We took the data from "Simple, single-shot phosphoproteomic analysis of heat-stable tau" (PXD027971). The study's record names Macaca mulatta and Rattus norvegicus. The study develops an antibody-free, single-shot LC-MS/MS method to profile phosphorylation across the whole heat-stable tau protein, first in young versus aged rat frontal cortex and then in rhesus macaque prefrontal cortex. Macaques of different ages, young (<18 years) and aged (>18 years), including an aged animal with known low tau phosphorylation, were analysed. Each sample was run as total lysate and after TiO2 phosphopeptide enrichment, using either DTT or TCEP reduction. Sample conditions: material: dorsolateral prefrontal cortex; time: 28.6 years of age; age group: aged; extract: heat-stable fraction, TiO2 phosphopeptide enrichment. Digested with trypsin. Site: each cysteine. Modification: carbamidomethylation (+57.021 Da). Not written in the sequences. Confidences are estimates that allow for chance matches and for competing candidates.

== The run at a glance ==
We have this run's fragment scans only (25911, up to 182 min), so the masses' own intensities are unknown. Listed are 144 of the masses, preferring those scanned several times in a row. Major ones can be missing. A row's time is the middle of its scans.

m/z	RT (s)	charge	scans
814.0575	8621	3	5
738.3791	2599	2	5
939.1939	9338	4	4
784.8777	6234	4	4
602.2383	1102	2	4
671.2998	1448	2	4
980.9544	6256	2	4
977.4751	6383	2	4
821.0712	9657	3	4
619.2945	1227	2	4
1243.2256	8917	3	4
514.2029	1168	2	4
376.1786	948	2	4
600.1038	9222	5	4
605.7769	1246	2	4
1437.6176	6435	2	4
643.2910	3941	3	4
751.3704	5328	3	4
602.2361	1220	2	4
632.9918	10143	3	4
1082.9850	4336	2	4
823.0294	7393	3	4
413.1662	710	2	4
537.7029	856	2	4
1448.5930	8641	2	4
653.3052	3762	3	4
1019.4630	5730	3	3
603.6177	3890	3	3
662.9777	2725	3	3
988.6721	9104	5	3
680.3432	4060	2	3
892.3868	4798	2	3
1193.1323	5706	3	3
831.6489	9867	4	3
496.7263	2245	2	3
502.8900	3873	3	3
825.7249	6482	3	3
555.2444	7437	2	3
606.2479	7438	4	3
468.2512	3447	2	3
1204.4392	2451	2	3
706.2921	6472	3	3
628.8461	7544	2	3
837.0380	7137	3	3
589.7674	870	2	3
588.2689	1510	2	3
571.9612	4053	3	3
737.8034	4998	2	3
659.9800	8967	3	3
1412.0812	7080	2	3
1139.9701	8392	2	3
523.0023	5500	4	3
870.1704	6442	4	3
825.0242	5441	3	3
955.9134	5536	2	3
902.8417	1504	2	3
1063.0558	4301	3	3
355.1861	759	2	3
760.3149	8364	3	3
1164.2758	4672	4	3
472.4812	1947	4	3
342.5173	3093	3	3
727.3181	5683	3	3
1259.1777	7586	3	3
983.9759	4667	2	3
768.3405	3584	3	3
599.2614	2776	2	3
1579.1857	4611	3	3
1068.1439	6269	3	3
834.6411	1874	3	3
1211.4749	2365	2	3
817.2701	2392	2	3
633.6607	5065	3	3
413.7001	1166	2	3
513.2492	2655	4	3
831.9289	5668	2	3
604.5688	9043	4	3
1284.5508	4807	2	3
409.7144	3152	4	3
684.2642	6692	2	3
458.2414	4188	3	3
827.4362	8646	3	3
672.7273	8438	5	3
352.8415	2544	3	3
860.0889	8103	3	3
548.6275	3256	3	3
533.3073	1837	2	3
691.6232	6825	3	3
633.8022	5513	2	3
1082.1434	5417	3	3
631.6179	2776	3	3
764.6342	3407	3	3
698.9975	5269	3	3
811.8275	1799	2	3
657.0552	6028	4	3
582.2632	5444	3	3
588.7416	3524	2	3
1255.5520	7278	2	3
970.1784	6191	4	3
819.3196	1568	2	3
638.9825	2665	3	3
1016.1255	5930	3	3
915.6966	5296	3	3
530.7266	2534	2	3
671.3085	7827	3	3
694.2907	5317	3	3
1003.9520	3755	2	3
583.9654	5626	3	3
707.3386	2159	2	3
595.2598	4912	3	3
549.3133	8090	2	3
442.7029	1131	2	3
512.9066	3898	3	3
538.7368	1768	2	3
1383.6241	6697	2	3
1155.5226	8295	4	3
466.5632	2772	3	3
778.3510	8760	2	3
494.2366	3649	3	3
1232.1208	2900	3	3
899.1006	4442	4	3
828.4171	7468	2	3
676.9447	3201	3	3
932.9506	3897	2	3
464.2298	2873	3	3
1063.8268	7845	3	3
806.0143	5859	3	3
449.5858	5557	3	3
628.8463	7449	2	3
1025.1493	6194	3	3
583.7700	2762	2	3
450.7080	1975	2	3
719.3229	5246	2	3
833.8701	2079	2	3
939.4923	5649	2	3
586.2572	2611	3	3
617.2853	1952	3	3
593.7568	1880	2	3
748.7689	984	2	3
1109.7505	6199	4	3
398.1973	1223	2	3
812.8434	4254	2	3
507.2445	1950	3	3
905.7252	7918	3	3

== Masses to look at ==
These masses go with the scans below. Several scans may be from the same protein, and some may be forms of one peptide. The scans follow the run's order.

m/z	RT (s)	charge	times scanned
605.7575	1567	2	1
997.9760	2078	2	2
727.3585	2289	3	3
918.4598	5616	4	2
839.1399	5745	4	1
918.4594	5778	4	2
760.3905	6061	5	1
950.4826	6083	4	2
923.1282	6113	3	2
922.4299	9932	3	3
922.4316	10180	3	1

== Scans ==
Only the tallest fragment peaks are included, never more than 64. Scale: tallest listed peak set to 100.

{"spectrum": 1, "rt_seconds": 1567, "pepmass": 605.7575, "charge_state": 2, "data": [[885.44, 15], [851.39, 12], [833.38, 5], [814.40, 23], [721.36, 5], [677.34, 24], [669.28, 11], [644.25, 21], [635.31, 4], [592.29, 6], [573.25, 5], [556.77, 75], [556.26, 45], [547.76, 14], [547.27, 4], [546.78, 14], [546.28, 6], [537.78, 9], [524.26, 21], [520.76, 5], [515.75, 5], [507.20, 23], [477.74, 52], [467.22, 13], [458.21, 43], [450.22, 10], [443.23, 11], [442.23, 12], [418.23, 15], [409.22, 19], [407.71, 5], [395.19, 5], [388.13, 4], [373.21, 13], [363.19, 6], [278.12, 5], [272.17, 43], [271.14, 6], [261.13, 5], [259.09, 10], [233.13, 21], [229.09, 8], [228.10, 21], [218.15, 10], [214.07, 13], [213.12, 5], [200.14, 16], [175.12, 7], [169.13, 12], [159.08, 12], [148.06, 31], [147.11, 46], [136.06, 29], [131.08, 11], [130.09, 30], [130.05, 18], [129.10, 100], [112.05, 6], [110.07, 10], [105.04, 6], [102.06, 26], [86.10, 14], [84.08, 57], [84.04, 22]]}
Top hit: SAS[Phospho]AHNLSSEK (prob. 0.95)
Peak annotations: 84.04: imm E-H2O | 84.08: imm K-NH3 | 86.10: imm L/I | 102.06: imm E | 110.07: imm H | 129.10: y1-H2O | 130.09: y1-NH3 | 131.08: a2 | 147.11: y1 | 159.08: b2 | 228.10: b3-H3PO4 | 363.19: y3 | 407.71: y7++ | 443.23: y8++ | 450.22: y4 | 477.74: y9-H3PO4++ | 546.28: y5-NH3 | 556.77: parent-H3PO4++ | 677.34: y6 | 814.40: y7 | 885.44: y8

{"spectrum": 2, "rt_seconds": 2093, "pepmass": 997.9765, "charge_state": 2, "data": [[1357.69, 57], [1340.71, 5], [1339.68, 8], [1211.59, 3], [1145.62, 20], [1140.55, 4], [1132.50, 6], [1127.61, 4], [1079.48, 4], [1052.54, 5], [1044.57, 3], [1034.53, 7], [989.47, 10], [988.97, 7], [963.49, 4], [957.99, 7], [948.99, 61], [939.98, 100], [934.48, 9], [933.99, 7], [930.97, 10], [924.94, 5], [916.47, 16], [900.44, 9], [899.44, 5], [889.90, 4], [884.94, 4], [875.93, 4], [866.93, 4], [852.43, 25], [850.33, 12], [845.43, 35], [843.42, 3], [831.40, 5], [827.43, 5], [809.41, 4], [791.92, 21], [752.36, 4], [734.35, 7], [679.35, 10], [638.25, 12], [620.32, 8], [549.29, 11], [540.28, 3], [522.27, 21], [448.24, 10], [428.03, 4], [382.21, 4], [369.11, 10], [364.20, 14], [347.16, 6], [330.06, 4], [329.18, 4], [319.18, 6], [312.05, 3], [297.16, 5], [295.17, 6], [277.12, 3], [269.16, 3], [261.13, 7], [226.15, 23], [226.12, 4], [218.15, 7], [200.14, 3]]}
Top hit: SASS[Phospho]PKPDTKAPQATTEAK (prob. 0.70); S[Phospho]ASSPKPDTKAPQATTEAK (prob. 0.20); SAS[Phospho]SPKPDTKAPQATTEAK (prob. 0.10)
Peak annotations (first sequence): 200.14: y2-H2O | 218.15: y2 | 226.12: int(PQ) | 226.15: int(PK) | 297.16: int(APQ) | 329.18: y3-H2O | 448.24: y4 | 540.28: b6-H3PO4 | 549.29: y5 | 620.32: y6 | 638.25: b6 | 679.35: y13++ | 752.36: b8-H3PO4 | 791.92: y15++ | 827.43: y8-H2O | 845.43: y8 | 850.33: b8 | 875.93: b18-H3PO4++ | 899.44: y9-NH3 | 916.47: y9 | 948.99: parent-H3PO4++ | 988.97: parent-H2O++ | 989.47: parent-H2O++ M+1 | 1044.57: y10 | 1052.54: b11-H3PO4 | 1079.48: b10 | 1127.61: y11-H2O | 1132.50: b11-H2O | 1145.62: y11 | 1339.68: y13-H2O | 1357.69: y13

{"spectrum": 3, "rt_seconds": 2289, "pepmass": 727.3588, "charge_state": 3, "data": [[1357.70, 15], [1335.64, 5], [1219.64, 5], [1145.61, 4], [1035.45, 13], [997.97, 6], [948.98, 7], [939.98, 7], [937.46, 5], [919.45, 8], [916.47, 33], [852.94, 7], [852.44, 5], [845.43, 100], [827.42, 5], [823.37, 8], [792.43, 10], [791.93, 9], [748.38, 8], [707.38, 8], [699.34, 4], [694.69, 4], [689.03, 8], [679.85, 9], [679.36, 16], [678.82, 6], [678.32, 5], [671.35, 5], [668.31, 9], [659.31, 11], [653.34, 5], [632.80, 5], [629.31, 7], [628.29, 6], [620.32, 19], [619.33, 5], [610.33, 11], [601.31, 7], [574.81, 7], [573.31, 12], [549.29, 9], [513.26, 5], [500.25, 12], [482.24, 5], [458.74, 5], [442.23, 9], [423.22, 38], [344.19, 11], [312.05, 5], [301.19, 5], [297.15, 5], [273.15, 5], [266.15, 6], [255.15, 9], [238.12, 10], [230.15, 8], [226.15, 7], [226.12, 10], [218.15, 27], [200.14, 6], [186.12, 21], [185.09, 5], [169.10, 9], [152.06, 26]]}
Top hit: GKSASS[Phospho]PKPDTKAPQATTEAK (prob. 0.75); GKSAS[Phospho]SPKPDTKAPQATTEAK (prob. 0.20)
Peak annotations (first sequence): 169.10: b2-NH3 | 186.12: b2 | 200.14: y2-H2O | 218.15: y2 | 226.12: int(PQ) | 226.15: int(PK) | 230.15: int(TK) | 255.15: b3-H2O | 273.15: b3 | 297.15: int(APQ) | 301.19: int(TKA) | 344.19: b4 | 423.22: y8++ | 442.23: int(KPDT) | 458.74: y9++ | 500.25: b6-H3PO4 | 513.26: int(PDTKA) | 549.29: y5 | 573.31: y11++ | 619.33: b13-H3PO4++ | 620.32: y6 | 628.29: int(PQATTE) | 632.80: b12++ | 659.31: b13-H2O++ | 668.31: b13++ | 694.69: parent-H3PO4+++ | 748.38: y7 | 791.93: y15++ | 792.43: y15++ M+1 | 823.37: b8 | 827.42: y8-H2O | 845.43: y8 | 916.47: y9 | 937.46: b10-H3PO4 | 948.98: y19-H3PO4++ | 997.97: y19++ | 1035.45: b10 | 1145.61: y11 | 1335.64: b13 | 1357.70: y13

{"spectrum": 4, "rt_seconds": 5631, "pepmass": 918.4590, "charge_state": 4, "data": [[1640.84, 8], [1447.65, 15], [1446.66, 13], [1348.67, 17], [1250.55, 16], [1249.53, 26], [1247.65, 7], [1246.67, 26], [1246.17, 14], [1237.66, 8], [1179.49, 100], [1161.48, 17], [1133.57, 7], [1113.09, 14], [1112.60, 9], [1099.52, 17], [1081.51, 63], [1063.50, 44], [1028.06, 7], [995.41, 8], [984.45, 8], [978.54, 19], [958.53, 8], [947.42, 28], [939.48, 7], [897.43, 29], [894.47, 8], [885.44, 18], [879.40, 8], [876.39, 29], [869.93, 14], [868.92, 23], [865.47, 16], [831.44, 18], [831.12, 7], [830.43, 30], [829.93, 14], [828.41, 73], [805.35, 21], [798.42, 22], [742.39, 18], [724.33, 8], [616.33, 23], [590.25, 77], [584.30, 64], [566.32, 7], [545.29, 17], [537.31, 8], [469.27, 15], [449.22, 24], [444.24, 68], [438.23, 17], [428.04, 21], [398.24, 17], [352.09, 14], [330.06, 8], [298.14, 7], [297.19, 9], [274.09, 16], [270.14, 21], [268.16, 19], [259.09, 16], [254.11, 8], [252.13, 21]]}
Top hit: TPAKADPALLN[Deamidated]NHSNLKPAPTAPAVPSS[Phospho]PDATPEAK picked at isotope +1 (prob. 0.35); TPAKADPALLNN[Deamidated]HSNLKPAPTAPAVPSS[Phospho]PDATPEAK picked at isotope +1 (prob. 0.25); TPAKADPALLNNHSN[Deamidated]LKPAPTAPAVPSS[Phospho]PDATPEAK picked at isotope +1 (prob. 0.25)
Peak annotations (first sequence): 252.13: b3-H2O | 268.16: int(PAV) | 270.14: b3 | 297.19: int(PAK) | 298.14: int(PEA) | 352.09: int(PSS[Phospho]) | 398.24: b4 | 438.23: int(PAPTA) | 444.24: y4 | 449.22: y9-H3PO4++ | 469.27: b5 | 545.29: y5 | 584.30: b6 | 590.25: y11++ | 616.33: y6 | 828.41: y8 | 829.93: b16++ | 830.43: b16++ M+1 | 831.12: b25+++ | 865.47: b9 | 897.43: y9-H3PO4 | 984.45: y10-H3PO4 | 995.41: y9 | 1081.51: y11-H3PO4 | 1161.48: y11-H2O | 1179.49: y11 | 1237.66: b25-NH3++ | 1246.17: b25++ | 1246.67: b25++ M+1 | 1348.67: y14-H3PO4 | 1446.66: y14 | 1640.84: b16-H2O

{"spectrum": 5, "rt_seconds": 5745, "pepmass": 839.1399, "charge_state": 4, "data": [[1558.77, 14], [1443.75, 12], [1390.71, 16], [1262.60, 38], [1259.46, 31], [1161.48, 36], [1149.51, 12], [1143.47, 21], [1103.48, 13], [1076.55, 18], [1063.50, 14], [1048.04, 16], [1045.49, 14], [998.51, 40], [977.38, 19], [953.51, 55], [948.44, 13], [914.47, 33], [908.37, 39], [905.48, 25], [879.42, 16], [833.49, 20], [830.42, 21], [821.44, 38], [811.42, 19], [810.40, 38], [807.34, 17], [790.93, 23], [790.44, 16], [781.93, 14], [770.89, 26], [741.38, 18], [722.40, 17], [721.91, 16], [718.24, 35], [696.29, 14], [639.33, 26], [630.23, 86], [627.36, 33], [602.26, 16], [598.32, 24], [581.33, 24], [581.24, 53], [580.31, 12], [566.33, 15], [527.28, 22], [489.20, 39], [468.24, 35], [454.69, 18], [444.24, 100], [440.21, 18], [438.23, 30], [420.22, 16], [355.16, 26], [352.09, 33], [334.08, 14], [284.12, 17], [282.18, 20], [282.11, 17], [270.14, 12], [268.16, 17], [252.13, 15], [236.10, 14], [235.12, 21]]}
Top hit: ADPALLNNHSNLKPAPTAPAVPSS[Phospho]PDAT[Phospho]PEAK picked at isotope +2 (prob. 0.90)
Peak annotations: 252.13: int(APT-H2O) | 268.16: int(PAV) | 270.14: int(APT) | 282.18: int(PAL) | 284.12: b3 | 334.08: int(PSS[Phospho]-H2O) | 352.09: int(PSS[Phospho]) | 355.16: b4 | 438.23: int(PAPTA) | 444.24: y4 | 454.69: y8++ | 468.24: b5 | 489.20: y9-H3PO4++ | 527.28: y5-H3PO4 | 581.24: y11-H3PO4++ | 581.33: b6 | 598.32: y6-H3PO4 | 630.23: y11++ | 810.40: y8-H3PO4 | 908.37: y8 | 1161.48: y11-H3PO4 | 1259.46: y11 | 1262.60: b25-NH3++

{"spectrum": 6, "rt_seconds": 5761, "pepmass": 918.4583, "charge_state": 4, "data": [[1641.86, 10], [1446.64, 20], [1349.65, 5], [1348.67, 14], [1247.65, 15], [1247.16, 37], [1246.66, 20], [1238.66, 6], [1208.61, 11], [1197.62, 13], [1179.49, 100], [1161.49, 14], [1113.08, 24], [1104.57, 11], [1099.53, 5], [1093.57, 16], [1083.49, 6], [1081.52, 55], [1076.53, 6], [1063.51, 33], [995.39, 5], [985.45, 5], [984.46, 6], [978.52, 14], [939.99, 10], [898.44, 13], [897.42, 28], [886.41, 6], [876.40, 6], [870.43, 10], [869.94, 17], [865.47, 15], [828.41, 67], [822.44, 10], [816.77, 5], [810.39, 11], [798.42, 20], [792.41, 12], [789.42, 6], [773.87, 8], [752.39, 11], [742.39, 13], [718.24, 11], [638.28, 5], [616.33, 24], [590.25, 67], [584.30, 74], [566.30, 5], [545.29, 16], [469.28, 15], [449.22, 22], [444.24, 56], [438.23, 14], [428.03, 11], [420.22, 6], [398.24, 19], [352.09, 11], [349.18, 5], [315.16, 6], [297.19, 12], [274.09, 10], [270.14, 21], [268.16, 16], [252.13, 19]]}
Top hit: TPAKADPALLN[Deamidated]NHSNLKPAPTAPAVPSS[Phospho]PDATPEAK picked at isotope +1 (prob. 0.65); TPAKADPALLNNHSNLKPAPTAPAVPSS[Phospho]PDATPEAK picked at isotope +2 (prob. 0.10); TPAKADPALLNN[Deamidated]HSNLKPAPTAPAVPSS[Phospho]PDATPEAK picked at isotope +1 (prob. 0.10); TPAKADPALLNNHSN[Deamidated]LKPAPTAPAVPSS[Phospho]PDATPEAK picked at isotope +1 (prob. 0.10)
Peak annotations (first sequence): 252.13: b3-H2O | 268.16: int(PAV) | 270.14: b3 | 297.19: int(PAK) | 315.16: int(KAD) | 352.09: int(PSS[Phospho]) | 398.24: b4 | 438.23: int(PAPTA) | 444.24: y4 | 449.22: y9-H3PO4++ | 469.28: b5 | 545.29: y5 | 584.30: b6 | 590.25: y11++ | 616.33: y6 | 752.39: b8 | 810.39: y8-H2O | 828.41: y8 | 865.47: b9 | 897.42: y9-H3PO4 | 984.46: y10-H3PO4 | 1081.52: y11-H3PO4 | 1161.49: y11-H2O | 1179.49: y11 | 1348.67: y14-H3PO4 | 1446.64: y14

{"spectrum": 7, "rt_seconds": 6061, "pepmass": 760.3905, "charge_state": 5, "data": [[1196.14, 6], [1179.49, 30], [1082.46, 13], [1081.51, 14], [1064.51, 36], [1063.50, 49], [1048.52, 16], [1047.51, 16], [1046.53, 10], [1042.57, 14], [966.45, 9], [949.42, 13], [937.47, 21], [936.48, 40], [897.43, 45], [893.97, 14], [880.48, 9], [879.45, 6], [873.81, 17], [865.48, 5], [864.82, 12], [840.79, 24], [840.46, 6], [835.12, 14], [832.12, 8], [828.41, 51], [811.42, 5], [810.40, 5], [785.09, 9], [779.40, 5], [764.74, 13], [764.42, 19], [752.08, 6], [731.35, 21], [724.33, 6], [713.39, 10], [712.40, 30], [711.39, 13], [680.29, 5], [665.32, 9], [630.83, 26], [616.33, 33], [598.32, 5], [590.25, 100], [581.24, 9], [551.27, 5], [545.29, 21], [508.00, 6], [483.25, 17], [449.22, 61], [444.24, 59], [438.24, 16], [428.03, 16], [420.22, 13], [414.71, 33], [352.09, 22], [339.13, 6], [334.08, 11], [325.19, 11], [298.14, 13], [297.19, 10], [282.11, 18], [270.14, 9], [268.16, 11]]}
Top hit: KTPAKADPALLNNHSNLKPAPTAPAVPSS[Phospho]PDATPEAK picked at isotope +1 (prob. 0.75); anything else (prob. 0.25)
Peak annotations: 268.16: int(PAV) | 270.14: int(TPA) | 297.19: int(PAK) | 298.14: int(PEA) | 334.08: int(PSS[Phospho]-H2O) | 352.09: int(PSS[Phospho]) | 414.71: y8++ | 438.24: int(PAPTA) | 444.24: y4 | 449.22: y9-H3PO4++ | 483.25: int(PAKAD) | 545.29: y5 | 581.24: y11-H2O++ | 590.25: y11++ | 598.32: y6-H2O | 616.33: y6 | 712.40: b7 | 731.35: y7 | 810.40: y8-H2O | 828.41: y8 | 840.46: b25+++ | 840.79: b25+++ M+1 | 880.48: b9 | 897.43: y9-H3PO4 | 1081.51: y11-H3PO4 | 1179.49: y11

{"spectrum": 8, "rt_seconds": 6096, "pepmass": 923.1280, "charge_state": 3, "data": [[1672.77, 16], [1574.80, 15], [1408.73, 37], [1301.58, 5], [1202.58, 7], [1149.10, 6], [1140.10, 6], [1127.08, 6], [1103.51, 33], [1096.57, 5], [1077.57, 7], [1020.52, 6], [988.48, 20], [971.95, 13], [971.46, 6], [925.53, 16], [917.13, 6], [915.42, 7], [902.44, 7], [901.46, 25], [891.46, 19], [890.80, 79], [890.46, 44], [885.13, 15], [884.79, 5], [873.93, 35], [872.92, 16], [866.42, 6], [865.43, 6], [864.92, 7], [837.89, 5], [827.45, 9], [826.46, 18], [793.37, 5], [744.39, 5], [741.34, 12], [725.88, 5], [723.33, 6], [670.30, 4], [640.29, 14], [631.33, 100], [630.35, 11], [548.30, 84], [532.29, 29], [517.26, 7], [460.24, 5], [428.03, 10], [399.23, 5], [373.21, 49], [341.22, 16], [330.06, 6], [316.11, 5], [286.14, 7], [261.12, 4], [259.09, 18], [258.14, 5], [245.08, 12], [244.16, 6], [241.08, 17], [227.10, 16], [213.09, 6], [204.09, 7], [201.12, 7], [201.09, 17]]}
Top hit: RLEQTPVRDPS[Phospho]PEAADVPVLGSPEK (prob. 0.80); RLEQT[Phospho]PVRDPSPEAADVPVLGSPEK (prob. 0.05)
Peak annotations (first sequence): 201.09: int(EA) | 213.09: int(DP) | 227.10: int(PE) | 258.14: y2-H2O | 286.14: int(ADV) | 373.21: y3 | 399.23: b3 | 460.24: y4 | 517.26: y5 | 548.30: b9++ | 630.35: y6 | 631.33: b11-H3PO4++ | 744.39: b13-H3PO4++ | 793.37: b13++ | 826.46: y8 | 872.92: b16-H3PO4++ | 890.46: parent-H3PO4+++ | 890.80: parent-H3PO4+++ M+1 | 917.13: parent-H2O+++ | 925.53: y9 | 971.46: b17++ | 1020.52: b19-H3PO4++ | 1077.57: b9-H2O | 1149.10: b22-H3PO4++ | 1408.73: y14 | 1574.80: y16-H3PO4 | 1672.77: y16

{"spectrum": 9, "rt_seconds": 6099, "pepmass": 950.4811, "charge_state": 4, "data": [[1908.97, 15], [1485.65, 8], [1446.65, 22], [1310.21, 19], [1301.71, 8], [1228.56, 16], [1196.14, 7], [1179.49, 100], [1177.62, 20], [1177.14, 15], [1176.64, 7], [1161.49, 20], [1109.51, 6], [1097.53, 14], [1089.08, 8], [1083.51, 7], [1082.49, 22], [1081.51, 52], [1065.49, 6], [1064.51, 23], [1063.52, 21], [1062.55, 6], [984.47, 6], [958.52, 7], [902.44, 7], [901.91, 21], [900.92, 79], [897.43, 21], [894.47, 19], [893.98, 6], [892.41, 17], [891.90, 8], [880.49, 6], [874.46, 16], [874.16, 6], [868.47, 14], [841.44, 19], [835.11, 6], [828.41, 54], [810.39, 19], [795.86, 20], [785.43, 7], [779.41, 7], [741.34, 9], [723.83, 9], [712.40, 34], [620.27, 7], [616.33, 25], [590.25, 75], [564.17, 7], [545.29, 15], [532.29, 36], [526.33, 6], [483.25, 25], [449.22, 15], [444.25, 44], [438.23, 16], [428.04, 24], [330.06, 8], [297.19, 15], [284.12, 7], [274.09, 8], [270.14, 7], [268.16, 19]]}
Top hit: KTPAKADPALLN[Deamidated]NHSNLKPAPTAPAVPS[Phospho]SPDATPEAK picked at isotope +1 (prob. 0.30); KTPAKADPALLNN[Deamidated]HSNLKPAPTAPAVPS[Phospho]SPDATPEAK picked at isotope +1 (prob. 0.30); KTPAKADPALLNNHSN[Deamidated]LKPAPTAPAVPS[Phospho]SPDATPEAK picked at isotope +1 (prob. 0.20); KTPAKADPALLNNHSNLKPAPTAPAVPSS[Phospho]PDATPEAK picked at isotope +2 (prob. 0.10)
Peak annotations (first sequence): 268.16: int(PAV) | 270.14: int(TPA) | 284.12: int(ADP) | 297.19: int(PAK) | 444.25: y4 | 449.22: y9-H2O++ | 483.25: int(PAKAD) | 526.33: b5 | 545.29: y5 | 564.17: int(PS[Phospho]SPD) | 590.25: y11++ | 616.33: y6 | 712.40: b7 | 723.83: y14++ | 828.41: y8 | 880.49: b9 | 893.98: b17++ | 897.43: y9-H2O | 984.47: y10-H3PO4 | 1081.51: y11-H3PO4 | 1161.49: y11-H2O | 1176.64: b23++ | 1177.14: b23++ M+1 | 1179.49: y11 | 1301.71: b26-NH3++ | 1310.21: b26++ | 1446.65: y14

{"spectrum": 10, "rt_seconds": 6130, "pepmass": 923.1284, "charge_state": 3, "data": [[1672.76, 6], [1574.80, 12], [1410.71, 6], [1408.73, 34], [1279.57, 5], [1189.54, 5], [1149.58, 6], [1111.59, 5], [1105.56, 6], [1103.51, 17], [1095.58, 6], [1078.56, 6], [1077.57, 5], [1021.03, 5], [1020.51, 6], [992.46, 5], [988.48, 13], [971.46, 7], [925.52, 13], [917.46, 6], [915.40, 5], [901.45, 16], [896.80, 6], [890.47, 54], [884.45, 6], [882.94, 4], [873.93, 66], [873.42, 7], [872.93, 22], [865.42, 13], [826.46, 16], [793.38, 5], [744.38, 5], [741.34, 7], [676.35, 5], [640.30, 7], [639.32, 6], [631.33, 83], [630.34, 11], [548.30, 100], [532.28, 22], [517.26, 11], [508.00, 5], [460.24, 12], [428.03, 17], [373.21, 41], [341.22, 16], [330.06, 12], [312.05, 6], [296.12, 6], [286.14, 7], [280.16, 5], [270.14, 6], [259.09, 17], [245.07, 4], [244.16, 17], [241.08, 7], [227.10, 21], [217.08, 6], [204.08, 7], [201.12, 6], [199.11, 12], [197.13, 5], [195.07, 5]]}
Top hit: RLEQTPVRDPS[Phospho]PEAADVPVLGSPEK (prob. 0.90)
Peak annotations: 197.13: int(PV) | 199.11: int(TP) | 227.10: int(PE) | 286.14: int(ADV) | 373.21: y3 | 460.24: y4 | 517.26: y5 | 548.30: b9++ | 630.34: y6 | 631.33: b11-H3PO4++ | 744.38: b13-H3PO4++ | 793.38: b13++ | 826.46: y8 | 872.93: b16-H3PO4++ | 890.47: parent-H3PO4+++ | 917.46: parent-NH3+++ | 925.52: y9 | 971.46: b17++ | 1020.51: b19-H3PO4++ | 1077.57: b9-H2O | 1078.56: b9-NH3 | 1095.58: b9 | 1105.56: b21-H3PO4++ | 1111.59: y11 | 1408.73: y14 | 1574.80: y16-H3PO4 | 1672.76: y16

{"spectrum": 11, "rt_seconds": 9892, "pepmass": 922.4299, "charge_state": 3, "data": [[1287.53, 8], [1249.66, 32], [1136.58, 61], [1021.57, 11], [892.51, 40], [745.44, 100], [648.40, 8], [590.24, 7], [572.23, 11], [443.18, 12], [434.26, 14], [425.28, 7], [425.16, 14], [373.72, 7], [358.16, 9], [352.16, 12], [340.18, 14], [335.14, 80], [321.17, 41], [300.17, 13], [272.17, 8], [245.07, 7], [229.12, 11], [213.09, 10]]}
Top hit: ETETFSDSS[Phospho]PIEIIDEFPTLISSK (prob. 0.60); ETETFSDS[Phospho]SPIEIIDEFPTLISSK (prob. 0.15); ETETFS[Phospho]DSSPIEIIDEFPTLISSK (prob. 0.05); anything else (prob. 0.20)
Peak annotations (first sequence): 213.09: b2-H2O | 229.12: int(ID) | 245.07: int(DE) | 321.17: y3 | 340.18: int(PIE) | 358.16: int(IDE) | 425.28: int(PTLI) | 434.26: y4 | 443.18: b4-H2O | 590.24: b5-H2O | 745.44: y7 | 892.51: y8 | 1136.58: y10 | 1249.66: y11

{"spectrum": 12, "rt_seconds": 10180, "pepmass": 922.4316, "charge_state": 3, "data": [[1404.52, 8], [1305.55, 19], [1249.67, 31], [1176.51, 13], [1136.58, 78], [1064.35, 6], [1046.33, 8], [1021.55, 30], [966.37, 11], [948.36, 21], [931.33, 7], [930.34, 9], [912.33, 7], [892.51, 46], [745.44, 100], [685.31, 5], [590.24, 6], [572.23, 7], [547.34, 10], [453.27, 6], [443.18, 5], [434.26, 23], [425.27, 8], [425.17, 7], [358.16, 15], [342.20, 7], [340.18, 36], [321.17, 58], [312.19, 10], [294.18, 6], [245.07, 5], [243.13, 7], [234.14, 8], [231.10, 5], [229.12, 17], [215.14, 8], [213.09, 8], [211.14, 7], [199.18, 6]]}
Top hit: ETETFSDSS[Phospho]PIEIIDEFPTLISSK (prob. 0.55); ETETFSDS[Phospho]SPIEIIDEFPTLISSK (prob. 0.15); ETETFS[Phospho]DSSPIEIIDEFPTLISSK (prob. 0.15); ETET[Phospho]FSDSSPIEIIDEFPTLISSK (prob. 0.10)
Peak annotations (first sequence): 211.14: int(PI) | 213.09: b2-H2O | 215.14: int(TL) | 229.12: int(ID) | 231.10: b2 | 234.14: y2 | 243.13: int(IE) | 245.07: int(DE) | 294.18: int(PTL-H2O) | 312.19: int(PTL) | 321.17: y3 | 340.18: int(PIE) | 342.20: int(IID) | 358.16: int(IDE) | 425.27: int(PTLI) | 434.26: y4 | 443.18: b4-H2O | 453.27: int(PIEI) | 547.34: y5 | 590.24: b5-H2O | 745.44: y7 | 892.51: y8 | 966.37: b9-H3PO4 | 1021.55: y9 | 1046.33: b9-H2O | 1064.35: b9 | 1136.58: y10 | 1176.51: b11-H3PO4 | 1249.67: y11 | 1305.55: b12-H3PO4

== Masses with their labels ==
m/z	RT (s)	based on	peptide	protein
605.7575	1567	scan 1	SAS[Phospho]AHNLSSEK	GPR158
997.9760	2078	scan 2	SASS[Phospho]PKPDTKAPQATTEAK (site uncertain)	BM88 antigen (A0A8J8Y4J7)
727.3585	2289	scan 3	GKSASS[Phospho]PKPDTKAPQATTEAK (site uncertain)	BM88 antigen (A0A8J8Y4J7)
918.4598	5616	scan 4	TPAKADPALLN[Deamidated]NHSNLKPAPTAPAVPSS[Phospho]PDATPEAK picked at isotope +1 (uncertain)	BM88 antigen (A0A8J8Y4J7)
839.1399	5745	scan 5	ADPALLNNHSNLKPAPTAPAVPSS[Phospho]PDAT[Phospho]PEAK picked at isotope +2	BM88 antigen (A0A8J8Y4J7)
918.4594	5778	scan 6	TPAKADPALLN[Deamidated]NHSNLKPAPTAPAVPSS[Phospho]PDATPEAK picked at isotope +1 (uncertain)	BM88 antigen (A0A8J8Y4J7)
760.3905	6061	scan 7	KTPAKADPALLNNHSNLKPAPTAPAVPSS[Phospho]PDATPEAK picked at isotope +1 (uncertain)	BM88 antigen (A0A8J8Y4J7), if the peptide is right
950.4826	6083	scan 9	KTPAKADPALLN[Deamidated]NHSNLKPAPTAPAVPS[Phospho]SPDATPEAK picked at isotope +1 (modification uncertain)	BM88 antigen (A0A8J8Y4J7)
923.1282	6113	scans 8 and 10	RLEQTPVRDPS[Phospho]PEAADVPVLGSPEK	CASC3
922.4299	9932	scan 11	ETETFSDSS[Phospho]PIEIIDEFPTLISSK (uncertain)	RTN4, if the peptide is right
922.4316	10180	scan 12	ETETFSDSS[Phospho]PIEIIDEFPTLISSK (site uncertain)	RTN4

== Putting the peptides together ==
- Scans 2, 3, 4, 5, 6 and 9: 5 peptides of BM88 antigen (EGK_05829, A0A8J8Y4J7). These scans cover residues 5-25 and 62-98 of its 152 residues. Scan 7 may belong here too.